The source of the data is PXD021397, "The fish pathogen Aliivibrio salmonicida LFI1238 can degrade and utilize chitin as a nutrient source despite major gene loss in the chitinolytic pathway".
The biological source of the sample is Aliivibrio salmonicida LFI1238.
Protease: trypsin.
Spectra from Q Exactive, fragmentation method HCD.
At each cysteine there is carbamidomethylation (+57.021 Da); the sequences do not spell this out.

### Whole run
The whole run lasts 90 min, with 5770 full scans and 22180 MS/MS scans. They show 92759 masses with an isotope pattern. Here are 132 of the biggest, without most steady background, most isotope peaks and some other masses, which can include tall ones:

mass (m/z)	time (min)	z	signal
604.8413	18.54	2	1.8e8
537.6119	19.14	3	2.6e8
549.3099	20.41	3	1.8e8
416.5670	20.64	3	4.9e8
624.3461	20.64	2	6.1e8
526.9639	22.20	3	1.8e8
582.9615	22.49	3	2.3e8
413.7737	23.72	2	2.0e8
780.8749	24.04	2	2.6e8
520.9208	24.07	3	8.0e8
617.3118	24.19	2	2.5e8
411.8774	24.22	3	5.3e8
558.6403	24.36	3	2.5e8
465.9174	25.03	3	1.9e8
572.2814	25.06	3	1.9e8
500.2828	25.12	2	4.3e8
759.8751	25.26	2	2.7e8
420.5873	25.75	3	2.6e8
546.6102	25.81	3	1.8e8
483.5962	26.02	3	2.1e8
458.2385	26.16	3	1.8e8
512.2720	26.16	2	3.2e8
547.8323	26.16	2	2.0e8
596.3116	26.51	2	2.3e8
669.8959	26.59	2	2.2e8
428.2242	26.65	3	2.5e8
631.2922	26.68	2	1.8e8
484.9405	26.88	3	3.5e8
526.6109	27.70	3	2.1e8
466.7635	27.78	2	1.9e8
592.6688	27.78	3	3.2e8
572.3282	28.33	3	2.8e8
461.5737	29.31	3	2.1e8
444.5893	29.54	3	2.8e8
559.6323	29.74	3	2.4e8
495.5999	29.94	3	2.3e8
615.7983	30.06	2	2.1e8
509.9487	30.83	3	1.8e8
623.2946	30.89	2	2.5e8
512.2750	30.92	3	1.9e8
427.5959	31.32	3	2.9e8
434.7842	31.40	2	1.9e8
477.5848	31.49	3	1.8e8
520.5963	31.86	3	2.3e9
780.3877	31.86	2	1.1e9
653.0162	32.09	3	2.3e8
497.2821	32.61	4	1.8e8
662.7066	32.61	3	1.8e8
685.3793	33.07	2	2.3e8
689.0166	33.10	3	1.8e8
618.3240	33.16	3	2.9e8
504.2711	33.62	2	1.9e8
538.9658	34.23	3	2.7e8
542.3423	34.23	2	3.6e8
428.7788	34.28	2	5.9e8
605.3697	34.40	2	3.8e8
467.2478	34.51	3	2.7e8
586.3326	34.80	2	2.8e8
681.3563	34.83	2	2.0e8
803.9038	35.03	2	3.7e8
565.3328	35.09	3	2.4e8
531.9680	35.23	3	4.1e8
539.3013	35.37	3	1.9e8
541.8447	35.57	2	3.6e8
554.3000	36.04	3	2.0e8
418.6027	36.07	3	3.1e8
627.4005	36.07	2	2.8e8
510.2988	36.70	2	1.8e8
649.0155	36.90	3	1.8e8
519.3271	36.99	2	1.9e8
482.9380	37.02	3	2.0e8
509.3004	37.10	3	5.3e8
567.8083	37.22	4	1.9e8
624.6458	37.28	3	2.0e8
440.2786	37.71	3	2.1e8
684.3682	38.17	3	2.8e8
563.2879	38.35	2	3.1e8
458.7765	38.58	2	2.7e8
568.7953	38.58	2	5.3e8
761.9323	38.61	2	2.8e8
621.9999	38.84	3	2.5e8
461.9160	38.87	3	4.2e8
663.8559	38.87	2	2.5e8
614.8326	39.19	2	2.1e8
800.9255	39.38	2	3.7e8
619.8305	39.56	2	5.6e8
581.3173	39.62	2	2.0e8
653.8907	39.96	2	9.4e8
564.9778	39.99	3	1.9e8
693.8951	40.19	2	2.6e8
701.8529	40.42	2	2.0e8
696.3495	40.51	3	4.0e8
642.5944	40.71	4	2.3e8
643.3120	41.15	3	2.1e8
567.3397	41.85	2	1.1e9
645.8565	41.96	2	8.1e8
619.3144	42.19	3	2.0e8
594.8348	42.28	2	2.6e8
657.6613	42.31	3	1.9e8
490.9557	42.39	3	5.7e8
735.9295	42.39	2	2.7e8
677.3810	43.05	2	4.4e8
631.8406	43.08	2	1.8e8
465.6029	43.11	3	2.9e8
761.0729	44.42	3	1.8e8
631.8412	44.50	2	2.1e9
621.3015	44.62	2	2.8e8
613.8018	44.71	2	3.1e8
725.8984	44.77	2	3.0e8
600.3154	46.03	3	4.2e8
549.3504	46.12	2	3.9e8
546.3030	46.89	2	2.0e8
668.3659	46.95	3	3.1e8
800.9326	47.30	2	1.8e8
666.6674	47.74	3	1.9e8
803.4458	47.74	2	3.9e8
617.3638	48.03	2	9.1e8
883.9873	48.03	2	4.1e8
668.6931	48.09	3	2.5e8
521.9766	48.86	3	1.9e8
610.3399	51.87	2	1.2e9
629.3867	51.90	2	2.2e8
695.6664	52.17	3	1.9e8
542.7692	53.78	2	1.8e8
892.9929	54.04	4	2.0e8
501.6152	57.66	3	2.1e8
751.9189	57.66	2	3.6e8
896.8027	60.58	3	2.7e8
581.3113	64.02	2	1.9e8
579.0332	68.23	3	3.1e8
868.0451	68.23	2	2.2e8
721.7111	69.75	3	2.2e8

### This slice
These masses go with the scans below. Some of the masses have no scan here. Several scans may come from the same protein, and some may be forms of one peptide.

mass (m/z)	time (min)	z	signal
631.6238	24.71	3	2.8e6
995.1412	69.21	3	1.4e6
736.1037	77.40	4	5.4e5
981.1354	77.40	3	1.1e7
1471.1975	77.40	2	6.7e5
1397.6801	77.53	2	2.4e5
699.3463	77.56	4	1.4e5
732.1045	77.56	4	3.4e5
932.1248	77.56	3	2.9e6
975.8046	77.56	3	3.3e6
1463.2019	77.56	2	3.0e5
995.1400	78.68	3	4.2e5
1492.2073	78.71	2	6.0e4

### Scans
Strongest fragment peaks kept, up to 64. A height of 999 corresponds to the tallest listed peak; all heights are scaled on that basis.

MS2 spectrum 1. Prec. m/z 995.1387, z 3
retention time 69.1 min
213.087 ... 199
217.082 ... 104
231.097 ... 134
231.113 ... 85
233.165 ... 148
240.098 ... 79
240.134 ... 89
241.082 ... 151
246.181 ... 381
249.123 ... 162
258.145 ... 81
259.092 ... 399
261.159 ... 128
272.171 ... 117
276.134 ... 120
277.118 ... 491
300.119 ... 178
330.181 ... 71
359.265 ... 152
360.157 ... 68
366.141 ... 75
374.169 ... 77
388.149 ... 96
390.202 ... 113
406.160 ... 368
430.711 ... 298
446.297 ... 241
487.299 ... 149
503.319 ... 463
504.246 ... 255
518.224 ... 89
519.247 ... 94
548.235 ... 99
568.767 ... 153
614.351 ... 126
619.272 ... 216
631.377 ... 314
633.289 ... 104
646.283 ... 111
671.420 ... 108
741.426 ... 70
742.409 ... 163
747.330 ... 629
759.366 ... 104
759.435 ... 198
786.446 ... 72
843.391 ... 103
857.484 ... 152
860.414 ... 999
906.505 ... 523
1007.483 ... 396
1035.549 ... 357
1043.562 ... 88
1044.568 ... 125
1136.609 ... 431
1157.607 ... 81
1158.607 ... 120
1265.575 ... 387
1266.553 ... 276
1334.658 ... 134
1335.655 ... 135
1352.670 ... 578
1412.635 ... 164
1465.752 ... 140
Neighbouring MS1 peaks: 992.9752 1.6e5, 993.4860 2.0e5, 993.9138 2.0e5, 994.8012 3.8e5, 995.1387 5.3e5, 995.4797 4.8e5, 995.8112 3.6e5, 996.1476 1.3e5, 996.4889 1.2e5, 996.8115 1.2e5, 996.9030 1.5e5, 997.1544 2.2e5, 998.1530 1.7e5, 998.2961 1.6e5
Assignments: y2 = 246.181, y3 = 359.265, y4 = 446.297, y5 = 503.319, y6 = 631.377, y7 = 759.435, y8 = 906.505, y9 = 1035.549, y12 = 1352.670, y13 = 1465.752, y6-NH3 = 614.351, y7-H2O = 741.426, y7-NH3 = 742.409, y12-H2O = 1334.658, int(GSI-H2O) = 240.134, int(GSI) = 258.145, int(FEE-H2O) = 388.149, int(LFE) = 390.202, int(FEE) = 406.160, int(LFEE) = 519.247, y12-H2O 13C = 1335.655
Suggested sequence: [Acetyl]-M[Oxidation]TESFAQLFEEFLSETEFQQGSIVK - 0.90

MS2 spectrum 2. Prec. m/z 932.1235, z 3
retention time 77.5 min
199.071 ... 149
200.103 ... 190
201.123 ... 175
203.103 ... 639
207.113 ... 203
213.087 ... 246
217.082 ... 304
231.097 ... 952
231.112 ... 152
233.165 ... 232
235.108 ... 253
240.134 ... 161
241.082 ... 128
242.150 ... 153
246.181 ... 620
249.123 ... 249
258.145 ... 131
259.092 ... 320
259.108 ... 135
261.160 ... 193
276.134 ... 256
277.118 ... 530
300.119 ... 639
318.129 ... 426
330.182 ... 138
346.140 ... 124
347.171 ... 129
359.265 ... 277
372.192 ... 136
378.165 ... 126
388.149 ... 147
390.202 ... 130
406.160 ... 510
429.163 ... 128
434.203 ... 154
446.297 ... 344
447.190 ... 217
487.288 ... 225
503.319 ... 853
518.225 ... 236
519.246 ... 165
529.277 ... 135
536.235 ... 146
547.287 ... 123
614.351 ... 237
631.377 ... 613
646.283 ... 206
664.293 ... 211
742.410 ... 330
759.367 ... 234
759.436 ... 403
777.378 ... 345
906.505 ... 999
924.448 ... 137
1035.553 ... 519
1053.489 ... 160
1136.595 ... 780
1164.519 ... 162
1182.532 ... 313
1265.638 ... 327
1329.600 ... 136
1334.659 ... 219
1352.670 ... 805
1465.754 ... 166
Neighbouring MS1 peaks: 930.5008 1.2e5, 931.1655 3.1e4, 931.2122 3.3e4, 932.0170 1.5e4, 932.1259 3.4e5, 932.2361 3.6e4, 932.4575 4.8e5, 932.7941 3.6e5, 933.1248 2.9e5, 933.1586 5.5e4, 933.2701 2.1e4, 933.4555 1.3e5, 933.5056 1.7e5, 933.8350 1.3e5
Compared with scan 1, the neutral mass is about 189.05 Da lighter. Recurring here: that scan's y4, y5, y6, y7, y8, y9, y12 and y13.
Assignments: y2 = 246.181, y3 = 359.265, y4 = 446.297, y5 = 503.319, y6 = 631.377, y7 = 759.436, y8 = 906.505, y9 = 1035.553, y10 = 1136.595, y11 = 1265.638, y12 = 1352.670, y13 = 1465.754, b2 = 231.097, b3 = 318.129, b5 = 536.235, b6 = 664.293, b7 = 777.378, b8 = 924.448, b9 = 1053.489, b10 = 1182.532, b11 = 1329.600, y6-NH3 = 614.351, y7-NH3 = 742.410, y12-H2O = 1334.659, b2-H2O = 213.087, b3-H2O = 300.119, b4-H2O = 447.190, b5-H2O = 518.225, b6-H2O = 646.283, b7-H2O = 759.367, b10-H2O = 1164.519, a2 = 203.103, int(ES-H2O) = 199.071, int(AQ) = 200.103, int(LS) = 201.123, int(SF-CO) = 207.113, int(ES) = 217.082, int(LF-CO) = 233.165, int(SF) = 235.108, int(GSI-H2O) = 240.134, int(EE-H2O) = 241.082, int(QL) = 242.150, int(FE-CO) = 249.123, int(GSI) = 258.145, int(EE) = 259.092, int(FE-H2O) = 259.108, int(LF) = 261.160, int(FQ) = 276.134, int(FE) = 277.118, int(FAQ) = 347.171, int(LFE-H2O) = 372.192, int(TEF) = 378.165, int(FEE-H2O) = 388.149, int(LFE) = 390.202, int(FEE) = 406.160, int(SFAQ) = 434.203, int(LFEE) = 519.246
Suggested sequence: TESFAQLFEEFLSETEFQQGSIVK - 0.99

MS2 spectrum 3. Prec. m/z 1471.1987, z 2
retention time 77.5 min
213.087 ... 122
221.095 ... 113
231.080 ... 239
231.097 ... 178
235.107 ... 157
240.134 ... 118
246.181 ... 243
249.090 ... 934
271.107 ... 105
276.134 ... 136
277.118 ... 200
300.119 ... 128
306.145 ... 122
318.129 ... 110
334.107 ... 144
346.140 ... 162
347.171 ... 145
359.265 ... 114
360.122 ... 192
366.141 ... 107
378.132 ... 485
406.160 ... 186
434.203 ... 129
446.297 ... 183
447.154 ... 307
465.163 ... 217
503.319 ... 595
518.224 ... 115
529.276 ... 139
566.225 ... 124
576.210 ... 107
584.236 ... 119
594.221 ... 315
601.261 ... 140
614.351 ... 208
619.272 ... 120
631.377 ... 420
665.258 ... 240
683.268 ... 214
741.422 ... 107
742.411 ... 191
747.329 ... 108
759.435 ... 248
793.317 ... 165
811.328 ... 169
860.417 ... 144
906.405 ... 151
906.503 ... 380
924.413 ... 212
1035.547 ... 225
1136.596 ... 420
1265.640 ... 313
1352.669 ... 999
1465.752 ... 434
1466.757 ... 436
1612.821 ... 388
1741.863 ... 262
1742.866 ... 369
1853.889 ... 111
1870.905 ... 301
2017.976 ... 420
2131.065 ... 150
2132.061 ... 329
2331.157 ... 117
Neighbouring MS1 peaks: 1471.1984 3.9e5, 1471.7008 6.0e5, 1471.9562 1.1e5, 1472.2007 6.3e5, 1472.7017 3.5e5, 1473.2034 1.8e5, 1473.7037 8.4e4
Against scan 1, this peptide measures about 42.01 Da lighter. Recurring here: scan 1's y4, y5, y6, y7, y8, y9, y12 and y13.
Assignments: y2 = 246.181, y3 = 359.265, y4 = 446.297, y5 = 503.319, y6 = 631.377, y7 = 759.435, y8 = 906.503, y9 = 1035.547, y10 = 1136.596, y11 = 1265.640, y12 = 1352.669, y13 = 1465.752, y14 = 1612.821, y15 = 1741.863, y16 = 1870.905, y17 = 2017.976, y18 = 2131.065, b2 = 249.090, b3 = 378.132, b4 = 465.163, b6 = 683.268, b7 = 811.328, b8 = 924.413, y6-NH3 = 614.351, y7-H2O = 741.422, y7-NH3 = 742.411, y16-NH3 = 1853.889, b2-H2O = 231.080, b3-H2O = 360.122, b4-H2O = 447.154, b5-H2O = 594.221, b6-CH4SO = 619.272, b6-H2O = 665.258, b7-CH4SO = 747.329, b7-H2O = 793.317, b8-CH4SO = 860.417, b8-H2O = 906.405, a2 = 221.095, int(TE-H2O) = 213.087, int(TE) = 231.097, int(SF) = 235.107, int(FQ) = 276.134, int(FE) = 277.118, int(TES-H2O) = 300.119, int(SFA) = 306.145, int(TES) = 318.129, int(FAQ) = 347.171, int(FEE) = 406.160, int(SFAQ) = 434.203, y13 13C = 1466.757, y15 13C = 1742.866, y18 13C = 2132.061
Suggested sequence: M[Oxidation]TESFAQLFEEFLSETEFQQGSIVK - 0.99

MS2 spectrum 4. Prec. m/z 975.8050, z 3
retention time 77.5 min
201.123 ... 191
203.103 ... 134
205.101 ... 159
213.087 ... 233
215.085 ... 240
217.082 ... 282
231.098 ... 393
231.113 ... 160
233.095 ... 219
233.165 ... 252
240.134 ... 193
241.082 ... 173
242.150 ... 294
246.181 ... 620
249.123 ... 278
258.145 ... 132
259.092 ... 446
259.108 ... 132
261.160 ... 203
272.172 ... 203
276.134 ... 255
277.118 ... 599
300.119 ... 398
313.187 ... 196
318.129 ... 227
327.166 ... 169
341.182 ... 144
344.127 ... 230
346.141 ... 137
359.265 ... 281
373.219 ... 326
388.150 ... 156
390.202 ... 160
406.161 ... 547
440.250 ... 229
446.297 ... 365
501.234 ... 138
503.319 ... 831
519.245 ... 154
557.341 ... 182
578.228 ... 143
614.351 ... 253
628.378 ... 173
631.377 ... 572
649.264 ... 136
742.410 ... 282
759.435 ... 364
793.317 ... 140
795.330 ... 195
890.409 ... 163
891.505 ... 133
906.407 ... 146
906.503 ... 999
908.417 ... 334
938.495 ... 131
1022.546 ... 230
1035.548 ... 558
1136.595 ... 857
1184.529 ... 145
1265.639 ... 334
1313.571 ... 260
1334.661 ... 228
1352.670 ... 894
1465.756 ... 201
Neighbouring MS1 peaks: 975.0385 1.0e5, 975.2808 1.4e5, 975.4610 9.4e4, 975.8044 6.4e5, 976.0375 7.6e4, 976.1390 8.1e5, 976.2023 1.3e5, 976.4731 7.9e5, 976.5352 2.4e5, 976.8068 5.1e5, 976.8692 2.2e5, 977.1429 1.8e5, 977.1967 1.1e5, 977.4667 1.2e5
Against scan 3, this peptide measures about 15.99 Da lighter. The peaks in common include that scan's y6, y7, y8, y9, y10, y11, y12 and y13. Moved by the same mass: scan 3's b2 to 233.095, b7 to 795.330, b8 to 908.417.
Assignments: y2 = 246.181, y3 = 359.265, y4 = 446.297, y5 = 503.319, y6 = 631.377, y7 = 759.435, y8 = 906.503, y9 = 1035.548, y10 = 1136.595, y11 = 1265.639, y12 = 1352.670, y13 = 1465.756, b2 = 233.095, b7 = 795.330, b8 = 908.417, b10 = 1184.529, b11 = 1313.571, y6-NH3 = 614.351, y7-NH3 = 742.410, y12-H2O = 1334.661, b2-H2O = 215.085, b3-H2O = 344.127, b5-H2O = 578.228, b6-H2O = 649.264, b8-H2O = 890.409, a2 = 205.101, int(LS) = 201.123, int(TE-CO) = 203.103, int(TE-H2O) = 213.087, int(ES) = 217.082, int(TE) = 231.098, int(LF-CO) = 233.165, int(GSI-H2O) = 240.134, int(EE-H2O) = 241.082, int(QL) = 242.150, int(FE-CO) = 249.123, int(GSI) = 258.145, int(EE) = 259.092, int(FE-H2O) = 259.108, int(LF) = 261.160, int(FQ) = 276.134, int(FE) = 277.118, int(TES-H2O) = 300.119, int(AQL) = 313.187, int(TES) = 318.129, int(FEE-H2O) = 388.150, int(LFE) = 390.202, int(FEE) = 406.161, int(LFEE) = 519.245
Suggested sequence: MTESFAQLFEEFLSETEFQQGSIVK - 0.99

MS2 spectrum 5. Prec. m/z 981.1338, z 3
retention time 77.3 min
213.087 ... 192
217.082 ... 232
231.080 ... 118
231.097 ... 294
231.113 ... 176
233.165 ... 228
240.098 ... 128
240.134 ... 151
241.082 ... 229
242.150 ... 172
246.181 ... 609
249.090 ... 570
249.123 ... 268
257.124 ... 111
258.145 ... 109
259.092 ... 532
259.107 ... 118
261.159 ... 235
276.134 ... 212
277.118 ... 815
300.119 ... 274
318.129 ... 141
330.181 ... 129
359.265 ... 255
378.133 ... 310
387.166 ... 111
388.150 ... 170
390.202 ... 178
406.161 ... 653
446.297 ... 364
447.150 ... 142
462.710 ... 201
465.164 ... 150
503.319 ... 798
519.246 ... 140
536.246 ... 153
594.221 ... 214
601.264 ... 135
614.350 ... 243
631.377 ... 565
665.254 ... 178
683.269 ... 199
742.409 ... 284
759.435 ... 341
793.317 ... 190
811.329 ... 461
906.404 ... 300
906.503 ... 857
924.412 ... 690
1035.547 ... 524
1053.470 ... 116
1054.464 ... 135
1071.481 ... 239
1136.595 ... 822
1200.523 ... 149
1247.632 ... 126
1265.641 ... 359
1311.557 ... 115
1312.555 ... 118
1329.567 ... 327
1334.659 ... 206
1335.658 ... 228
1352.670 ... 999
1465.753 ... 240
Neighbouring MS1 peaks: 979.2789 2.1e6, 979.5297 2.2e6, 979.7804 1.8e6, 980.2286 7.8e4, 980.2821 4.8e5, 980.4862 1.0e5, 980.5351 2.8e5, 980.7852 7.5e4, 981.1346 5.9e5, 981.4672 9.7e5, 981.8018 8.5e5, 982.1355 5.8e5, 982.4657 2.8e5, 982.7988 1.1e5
The same neutral mass as scan 3, at another charge and at about the same time. The peaks in common include scan 3's y6, y7, y8, y9, y10, y11, y12 and y13.
Assignments: y2 = 246.181, y3 = 359.265, y4 = 446.297, y5 = 503.319, y6 = 631.377, y7 = 759.435, y8 = 906.503, y9 = 1035.547, y10 = 1136.595, y11 = 1265.641, y12 = 1352.670, y13 = 1465.753, b2 = 249.090, b3 = 378.133, b4 = 465.164, b6 = 683.269, b7 = 811.329, b8 = 924.412, b9 = 1071.481, b10 = 1200.523, b11 = 1329.567, y6-NH3 = 614.350, y7-NH3 = 742.409, y11-H2O = 1247.632, y12-H2O = 1334.659, b2-H2O = 231.080, b4-H2O = 447.150, b5-H2O = 594.221, b6-H2O = 665.254, b7-H2O = 793.317, b8-H2O = 906.404, b9-H2O = 1053.470, b9-NH3 = 1054.464, b11-H2O = 1311.557, int(TE-H2O) = 213.087, int(ES) = 217.082, int(TE) = 231.097, int(LF-CO) = 233.165, int(GSI-H2O) = 240.134, int(EE-H2O) = 241.082, int(QL) = 242.150, int(FE-CO) = 249.123, int(QQ) = 257.124, int(GSI) = 258.145, int(EE) = 259.092, int(FE-H2O) = 259.107, int(LF) = 261.159, int(FQ) = 276.134, int(FE) = 277.118, int(TES-H2O) = 300.119, int(TES) = 318.129, int(FEE-H2O) = 388.150, int(LFE) = 390.202, int(FEE) = 406.161, int(LFEE) = 519.246, b11-H2O 13C = 1312.555, y12-H2O 13C = 1335.658
Suggested sequence: M[Oxidation]TESFAQLFEEFLSETEFQQGSIVK - 0.99

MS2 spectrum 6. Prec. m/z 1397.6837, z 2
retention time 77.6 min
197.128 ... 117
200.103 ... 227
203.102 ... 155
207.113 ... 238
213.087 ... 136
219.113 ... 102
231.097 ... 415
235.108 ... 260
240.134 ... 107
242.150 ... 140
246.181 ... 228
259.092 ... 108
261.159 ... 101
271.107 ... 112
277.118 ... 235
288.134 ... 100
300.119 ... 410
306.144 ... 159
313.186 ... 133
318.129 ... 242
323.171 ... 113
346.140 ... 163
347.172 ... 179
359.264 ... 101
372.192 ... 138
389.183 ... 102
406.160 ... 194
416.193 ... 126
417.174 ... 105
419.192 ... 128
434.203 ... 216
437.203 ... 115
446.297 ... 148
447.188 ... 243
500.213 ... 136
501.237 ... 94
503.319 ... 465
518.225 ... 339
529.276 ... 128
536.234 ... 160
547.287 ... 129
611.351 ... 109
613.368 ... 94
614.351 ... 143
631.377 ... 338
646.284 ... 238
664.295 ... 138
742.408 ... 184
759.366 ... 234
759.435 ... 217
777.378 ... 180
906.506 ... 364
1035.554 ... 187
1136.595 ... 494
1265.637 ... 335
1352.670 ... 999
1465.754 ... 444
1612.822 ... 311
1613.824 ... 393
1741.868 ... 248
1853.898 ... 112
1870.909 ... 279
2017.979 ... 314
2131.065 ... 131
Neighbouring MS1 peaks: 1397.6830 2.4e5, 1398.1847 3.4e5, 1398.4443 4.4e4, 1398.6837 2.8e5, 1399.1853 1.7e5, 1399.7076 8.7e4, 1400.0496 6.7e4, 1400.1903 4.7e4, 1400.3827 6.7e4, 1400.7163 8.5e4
Same neutral mass as scan 2, at another charge and at about the same time. Shared peaks include that scan's y6, y7, y8, y9, y10, y11, y12 and y13.
Assignments: y2 = 246.181, y3 = 359.264, y4 = 446.297, y5 = 503.319, y6 = 631.377, y7 = 759.435, y8 = 906.506, y9 = 1035.554, y10 = 1136.595, y11 = 1265.637, y12 = 1352.670, y13 = 1465.754, y14 = 1612.822, y15 = 1741.868, y16 = 1870.909, y17 = 2017.979, y18 = 2131.065, b2 = 231.097, b3 = 318.129, b5 = 536.234, b6 = 664.295, b7 = 777.378, y6-H2O = 613.368, y6-NH3 = 614.351, y7-NH3 = 742.408, b2-H2O = 213.087, b3-H2O = 300.119, b4-H2O = 447.188, b5-H2O = 518.225, b6-H2O = 646.284, b7-H2O = 759.366, a2 = 203.102, int(AQ) = 200.103, int(SF-CO) = 207.113, int(FA) = 219.113, int(SF) = 235.108, int(QL) = 242.150, int(EE) = 259.092, int(LF) = 261.159, int(FE) = 277.118, int(SFA-H2O) = 288.134, int(SFA) = 306.144, int(AQL) = 313.186, int(FAQ) = 347.172, int(FEE) = 406.160, int(SFAQ) = 434.203, y14 13C = 1613.824
Suggested sequence: TESFAQLFEEFLSETEFQQGSIVK - 0.99

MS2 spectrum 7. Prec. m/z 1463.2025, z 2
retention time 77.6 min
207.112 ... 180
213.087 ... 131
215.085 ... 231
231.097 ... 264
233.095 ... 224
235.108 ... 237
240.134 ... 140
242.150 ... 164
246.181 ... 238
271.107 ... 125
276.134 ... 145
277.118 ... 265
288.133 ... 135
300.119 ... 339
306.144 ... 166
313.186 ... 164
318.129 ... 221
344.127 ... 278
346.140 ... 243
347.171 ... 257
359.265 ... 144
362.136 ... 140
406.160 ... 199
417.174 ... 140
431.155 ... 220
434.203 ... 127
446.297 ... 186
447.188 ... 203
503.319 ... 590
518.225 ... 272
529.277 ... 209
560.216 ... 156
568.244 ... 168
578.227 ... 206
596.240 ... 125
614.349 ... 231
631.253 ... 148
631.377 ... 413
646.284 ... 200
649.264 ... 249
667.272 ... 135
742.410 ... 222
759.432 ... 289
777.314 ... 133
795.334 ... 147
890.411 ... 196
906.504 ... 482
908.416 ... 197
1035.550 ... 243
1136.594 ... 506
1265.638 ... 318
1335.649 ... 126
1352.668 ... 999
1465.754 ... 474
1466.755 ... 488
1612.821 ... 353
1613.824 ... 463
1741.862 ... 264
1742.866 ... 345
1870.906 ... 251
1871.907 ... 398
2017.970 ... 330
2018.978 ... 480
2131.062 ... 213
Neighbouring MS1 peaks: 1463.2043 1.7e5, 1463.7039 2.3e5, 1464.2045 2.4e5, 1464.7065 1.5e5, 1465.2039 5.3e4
Same neutral mass as scan 4, at another charge and at about the same time. Shared peaks include that scan's y6, y7, y8, y9, y10, y11, y12 and y13.
Assignments: y2 = 246.181, y3 = 359.265, y4 = 446.297, y5 = 503.319, y6 = 631.377, y7 = 759.432, y8 = 906.504, y9 = 1035.550, y10 = 1136.594, y11 = 1265.638, y12 = 1352.668, y13 = 1465.754, y14 = 1612.821, y15 = 1741.862, y16 = 1870.906, y17 = 2017.970, y18 = 2131.062, b2 = 233.095, b3 = 362.136, b5 = 596.240, b6 = 667.272, b7 = 795.334, b8 = 908.416, y6-NH3 = 614.349, y7-NH3 = 742.410, y12-NH3 = 1335.649, b2-H2O = 215.085, b3-H2O = 344.127, b4-H2O = 431.155, b5-H2O = 578.227, b6-H2O = 649.264, b8-H2O = 890.411, a5 = 568.244, int(SF-CO) = 207.112, int(TE-H2O) = 213.087, int(TE) = 231.097, int(SF) = 235.108, int(QL) = 242.150, int(FQ) = 276.134, int(FE) = 277.118, int(SFA-H2O) = 288.133, int(TES-H2O) = 300.119, int(SFA) = 306.144, int(AQL) = 313.186, int(TES) = 318.129, int(FAQ) = 347.171, int(FEE) = 406.160, int(SFAQ) = 434.203, y13 13C = 1466.755, y14 13C = 1613.824, y15 13C = 1742.866, y16 13C = 1871.907, y17 13C = 2018.978
Suggested sequence: MTESFAQLFEEFLSETEFQQGSIVK - 0.99

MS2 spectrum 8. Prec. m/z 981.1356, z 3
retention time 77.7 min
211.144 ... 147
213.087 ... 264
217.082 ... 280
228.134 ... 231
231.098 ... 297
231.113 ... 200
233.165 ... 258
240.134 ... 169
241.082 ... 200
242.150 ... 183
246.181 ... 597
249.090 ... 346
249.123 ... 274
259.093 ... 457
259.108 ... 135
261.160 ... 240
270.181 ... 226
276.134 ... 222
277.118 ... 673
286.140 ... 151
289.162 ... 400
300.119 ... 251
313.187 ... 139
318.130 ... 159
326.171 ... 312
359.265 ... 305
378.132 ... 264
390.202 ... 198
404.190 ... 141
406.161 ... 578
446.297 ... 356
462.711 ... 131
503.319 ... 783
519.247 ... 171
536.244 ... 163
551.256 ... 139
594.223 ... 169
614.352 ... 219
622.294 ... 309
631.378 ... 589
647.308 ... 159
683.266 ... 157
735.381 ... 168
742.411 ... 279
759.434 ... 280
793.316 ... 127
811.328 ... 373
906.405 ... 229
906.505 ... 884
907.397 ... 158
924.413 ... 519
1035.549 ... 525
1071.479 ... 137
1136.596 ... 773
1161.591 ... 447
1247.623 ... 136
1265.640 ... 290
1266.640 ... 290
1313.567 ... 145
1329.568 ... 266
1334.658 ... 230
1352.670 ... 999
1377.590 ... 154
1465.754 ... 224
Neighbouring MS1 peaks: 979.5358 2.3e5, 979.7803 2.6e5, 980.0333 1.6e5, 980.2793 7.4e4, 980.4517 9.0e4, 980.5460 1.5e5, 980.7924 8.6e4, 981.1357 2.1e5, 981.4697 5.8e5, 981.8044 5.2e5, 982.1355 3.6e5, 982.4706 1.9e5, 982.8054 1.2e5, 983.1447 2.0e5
Same neutral mass as scan 3, at another charge and at about the same time. The peaks in common include that scan's y6, y7, y8, y9, y10, y11, y12 and y13.
Assignments: y2 = 246.181, y3 = 359.265, y4 = 446.297, y5 = 503.319, y6 = 631.378, y7 = 759.434, y8 = 906.505, y9 = 1035.549, y10 = 1136.596, y11 = 1265.640, y12 = 1352.670, y13 = 1465.754, b2 = 249.090, b3 = 378.132, b6 = 683.266, b7 = 811.328, b8 = 924.413, b9 = 1071.479, b11 = 1329.568, y6-NH3 = 614.352, y7-NH3 = 742.411, y11-H2O = 1247.623, y12-H2O = 1334.658, b5-H2O = 594.223, b7-H2O = 793.316, b8-H2O = 906.405, int(TE-H2O) = 213.087, int(ES) = 217.082, int(TE) = 231.098, int(LF-CO) = 233.165, int(EE-H2O) = 241.082, int(QL) = 242.150, int(FE-CO) = 249.123, int(EE) = 259.093, int(FE-H2O) = 259.108, int(LF) = 261.160, int(FQ) = 276.134, int(FE) = 277.118, int(TES-H2O) = 300.119, int(AQL) = 313.187, int(TES) = 318.130, int(LFE) = 390.202, int(FQQ) = 404.190, int(FEE) = 406.161, int(LFEE) = 519.247, y11 13C = 1266.640
Suggested sequence: M[Oxidation]TESFAQLFEEFLSETEFQQGSIVK - 0.99

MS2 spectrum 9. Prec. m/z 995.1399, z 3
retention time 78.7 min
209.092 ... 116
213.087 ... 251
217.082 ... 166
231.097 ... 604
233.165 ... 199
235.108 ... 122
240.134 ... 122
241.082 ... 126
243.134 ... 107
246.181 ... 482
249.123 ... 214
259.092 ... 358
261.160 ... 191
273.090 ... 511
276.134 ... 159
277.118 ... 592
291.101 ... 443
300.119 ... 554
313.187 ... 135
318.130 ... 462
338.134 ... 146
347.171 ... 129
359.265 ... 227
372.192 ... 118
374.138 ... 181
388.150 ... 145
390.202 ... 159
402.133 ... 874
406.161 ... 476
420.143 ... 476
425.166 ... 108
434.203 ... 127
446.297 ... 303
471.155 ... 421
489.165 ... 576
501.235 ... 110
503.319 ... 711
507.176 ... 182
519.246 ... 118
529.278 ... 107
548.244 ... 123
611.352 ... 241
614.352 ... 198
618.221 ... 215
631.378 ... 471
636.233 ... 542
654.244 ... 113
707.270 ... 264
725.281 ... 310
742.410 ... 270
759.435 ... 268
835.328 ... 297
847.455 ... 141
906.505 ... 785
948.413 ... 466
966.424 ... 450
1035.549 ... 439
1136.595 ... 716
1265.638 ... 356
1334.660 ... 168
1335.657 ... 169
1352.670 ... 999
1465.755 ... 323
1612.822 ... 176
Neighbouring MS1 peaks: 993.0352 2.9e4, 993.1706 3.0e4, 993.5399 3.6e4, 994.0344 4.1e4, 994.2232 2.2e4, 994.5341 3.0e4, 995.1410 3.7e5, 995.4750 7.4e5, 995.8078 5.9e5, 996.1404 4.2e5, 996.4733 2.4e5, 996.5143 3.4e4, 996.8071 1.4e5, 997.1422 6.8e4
The same precursor as scan 1, but 10 min later. The peaks in common include scan 1's y4, y5, y6, y7, y8, y9, y12 and y13.
Assignments: y2 = 246.181, y3 = 359.265, y4 = 446.297, y5 = 503.319, y6 = 631.378, y7 = 759.435, y8 = 906.505, y9 = 1035.549, y10 = 1136.595, y11 = 1265.638, y12 = 1352.670, y13 = 1465.755, y14 = 1612.822, b2 = 291.101, b3 = 420.143, b4 = 507.176, b5 = 654.244, b6 = 725.281, b8 = 966.424, y6-NH3 = 614.352, y7-NH3 = 742.410, y12-H2O = 1334.660, b2-H2O = 273.090, b3-H2O = 402.133, b4-H2O = 489.165, b5-H2O = 636.233, b6-H2O = 707.270, b7-H2O = 835.328, b8-H2O = 948.413, int(TE-H2O) = 213.087, int(ES) = 217.082, int(TE) = 231.097, int(LF-CO) = 233.165, int(SF) = 235.108, int(EE-H2O) = 241.082, int(FE-CO) = 249.123, int(EE) = 259.092, int(LF) = 261.160, int(FQ) = 276.134, int(FE) = 277.118, int(TES-H2O) = 300.119, int(AQL) = 313.187, int(TES) = 318.130, int(FAQ) = 347.171, int(LFE-H2O) = 372.192, int(FEE-H2O) = 388.150, int(LFE) = 390.202, int(FEE) = 406.161, int(SFAQ) = 434.203, int(LFEE) = 519.246, y12-H2O 13C = 1335.657
Suggested sequence: [Acetyl]-M[Oxidation]TESFAQLFEEFLSETEFQQGSIVK - 0.99

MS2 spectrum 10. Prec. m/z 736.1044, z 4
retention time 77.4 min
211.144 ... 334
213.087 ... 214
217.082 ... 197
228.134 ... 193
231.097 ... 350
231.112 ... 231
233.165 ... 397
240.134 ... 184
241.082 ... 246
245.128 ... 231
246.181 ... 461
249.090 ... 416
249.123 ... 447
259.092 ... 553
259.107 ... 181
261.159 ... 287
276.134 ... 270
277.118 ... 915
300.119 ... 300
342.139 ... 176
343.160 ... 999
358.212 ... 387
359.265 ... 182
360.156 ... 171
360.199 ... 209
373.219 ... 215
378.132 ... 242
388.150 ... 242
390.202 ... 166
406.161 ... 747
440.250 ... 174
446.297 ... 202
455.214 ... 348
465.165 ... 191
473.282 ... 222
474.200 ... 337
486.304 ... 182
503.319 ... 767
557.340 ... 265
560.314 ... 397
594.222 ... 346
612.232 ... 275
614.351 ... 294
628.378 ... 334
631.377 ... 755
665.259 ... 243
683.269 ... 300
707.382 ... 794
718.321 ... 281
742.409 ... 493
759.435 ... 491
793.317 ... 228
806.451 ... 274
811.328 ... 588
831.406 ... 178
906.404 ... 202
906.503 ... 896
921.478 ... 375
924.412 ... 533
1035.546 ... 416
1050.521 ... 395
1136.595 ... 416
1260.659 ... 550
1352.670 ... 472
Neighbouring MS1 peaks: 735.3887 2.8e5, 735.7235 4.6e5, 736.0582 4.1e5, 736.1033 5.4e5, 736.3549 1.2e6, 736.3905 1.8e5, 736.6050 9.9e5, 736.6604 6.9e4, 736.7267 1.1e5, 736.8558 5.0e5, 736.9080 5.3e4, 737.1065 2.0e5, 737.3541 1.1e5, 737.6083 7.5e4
Same neutral mass as scan 8, in a different charge state and at about the same time. The peaks in common include that scan's y4, y5, y6, y7, y8, y9, y10 and y12.
Assignments: y2 = 246.181, y3 = 359.265, y4 = 446.297, y5 = 503.319, y6 = 631.377, y7 = 759.435, y8 = 906.503, y9 = 1035.546, y10 = 1136.595, y12 = 1352.670, b2 = 249.090, b3 = 378.132, b4 = 465.165, b5 = 612.232, b6 = 683.269, b7 = 811.328, b8 = 924.412, y6-NH3 = 614.351, y7-NH3 = 742.409, b5-H2O = 594.222, b6-H2O = 665.259, b7-H2O = 793.317, b8-H2O = 906.404, int(TE-H2O) = 213.087, int(ES) = 217.082, int(TE) = 231.097, int(LF-CO) = 233.165, int(EE-H2O) = 241.082, int(FE-CO) = 249.123, int(EE) = 259.092, int(FE-H2O) = 259.107, int(LF) = 261.159, int(FQ) = 276.134, int(FE) = 277.118, int(FEE-H2O) = 388.150, int(LFE) = 390.202, int(FEE) = 406.161
Suggested sequence: M[Oxidation]TESFAQLFEEFLSETEFQQGSIVK - 0.99

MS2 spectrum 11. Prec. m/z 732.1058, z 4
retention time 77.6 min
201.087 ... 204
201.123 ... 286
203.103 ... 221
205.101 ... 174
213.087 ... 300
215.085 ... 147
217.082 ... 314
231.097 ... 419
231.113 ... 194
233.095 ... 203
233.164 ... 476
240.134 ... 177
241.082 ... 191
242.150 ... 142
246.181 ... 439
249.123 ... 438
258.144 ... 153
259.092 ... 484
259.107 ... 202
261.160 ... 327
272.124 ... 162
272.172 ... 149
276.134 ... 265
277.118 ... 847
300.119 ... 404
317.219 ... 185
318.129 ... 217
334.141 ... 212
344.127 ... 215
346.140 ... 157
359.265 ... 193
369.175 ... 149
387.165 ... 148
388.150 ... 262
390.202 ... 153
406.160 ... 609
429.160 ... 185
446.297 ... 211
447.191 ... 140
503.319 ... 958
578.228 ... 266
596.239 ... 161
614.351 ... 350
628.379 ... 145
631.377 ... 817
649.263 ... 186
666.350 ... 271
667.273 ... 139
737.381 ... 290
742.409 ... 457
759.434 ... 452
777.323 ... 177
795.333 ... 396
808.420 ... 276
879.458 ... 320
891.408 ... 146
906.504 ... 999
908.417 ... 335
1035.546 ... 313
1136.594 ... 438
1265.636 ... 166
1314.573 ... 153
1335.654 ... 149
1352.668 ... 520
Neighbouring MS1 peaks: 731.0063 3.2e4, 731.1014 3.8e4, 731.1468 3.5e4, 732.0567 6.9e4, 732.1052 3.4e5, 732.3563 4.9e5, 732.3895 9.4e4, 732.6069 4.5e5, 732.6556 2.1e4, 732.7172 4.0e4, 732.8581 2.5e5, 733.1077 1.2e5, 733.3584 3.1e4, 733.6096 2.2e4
Same neutral mass as scan 4, at another charge and at about the same time. The peaks in common include that scan's y5, y6, y7, y8, y9, y10, y11 and y12.
Assignments: y2 = 246.181, y3 = 359.265, y4 = 446.297, y5 = 503.319, y6 = 631.377, y7 = 759.434, y8 = 906.504, y9 = 1035.546, y10 = 1136.594, y11 = 1265.636, y12 = 1352.668, b2 = 233.095, b5 = 596.239, b6 = 667.273, b7 = 795.333, b8 = 908.417, y6-NH3 = 614.351, y7-NH3 = 742.409, y12-NH3 = 1335.654, b2-H2O = 215.085, b3-H2O = 344.127, b5-H2O = 578.228, b6-H2O = 649.263, b7-H2O = 777.323, a2 = 205.101, a3 = 334.141, int(LS) = 201.123, int(TE-CO) = 203.103, int(TE-H2O) = 213.087, int(ES) = 217.082, int(TE) = 231.097, int(LF-CO) = 233.164, int(GSI-H2O) = 240.134, int(EE-H2O) = 241.082, int(QL) = 242.150, int(FE-CO) = 249.123, int(GSI) = 258.144, int(EE) = 259.092, int(FE-H2O) = 259.107, int(LF) = 261.160, int(FQ) = 276.134, int(FE) = 277.118, int(TES-H2O) = 300.119, int(TES) = 318.129, int(FEE-H2O) = 388.150, int(LFE) = 390.202, int(FEE) = 406.160
Suggested sequence: MTESFAQLFEEFLSETEFQQGSIVK - 0.99

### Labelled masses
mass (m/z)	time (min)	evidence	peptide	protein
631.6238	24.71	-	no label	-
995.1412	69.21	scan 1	[Acetyl]-M[Oxidation]TESFAQLFEEFLSETEFQQGSIVK	rpsA
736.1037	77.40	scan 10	M[Oxidation]TESFAQLFEEFLSETEFQQGSIVK	rpsA
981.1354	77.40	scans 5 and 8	M[Oxidation]TESFAQLFEEFLSETEFQQGSIVK	rpsA
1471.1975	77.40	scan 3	M[Oxidation]TESFAQLFEEFLSETEFQQGSIVK	rpsA
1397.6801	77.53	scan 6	TESFAQLFEEFLSETEFQQGSIVK	rpsA
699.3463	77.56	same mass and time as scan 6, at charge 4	TESFAQLFEEFLSETEFQQGSIVK	rpsA
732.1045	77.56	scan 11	MTESFAQLFEEFLSETEFQQGSIVK	rpsA
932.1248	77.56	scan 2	TESFAQLFEEFLSETEFQQGSIVK	rpsA
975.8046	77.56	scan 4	MTESFAQLFEEFLSETEFQQGSIVK	rpsA
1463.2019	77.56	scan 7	MTESFAQLFEEFLSETEFQQGSIVK	rpsA
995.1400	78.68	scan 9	[Acetyl]-M[Oxidation]TESFAQLFEEFLSETEFQQGSIVK	rpsA
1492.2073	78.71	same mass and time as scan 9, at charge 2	[Acetyl]-M[Oxidation]TESFAQLFEEFLSETEFQQGSIVK	rpsA

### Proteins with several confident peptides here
- Scans 1, 2, 3, 4, 5, 6, 7, 8, 9, 10 and 11: 2 peptides of 30S ribosomal protein S1 (rpsA, B6EIY0). These scans cover residues 1-25 of its 557 residues.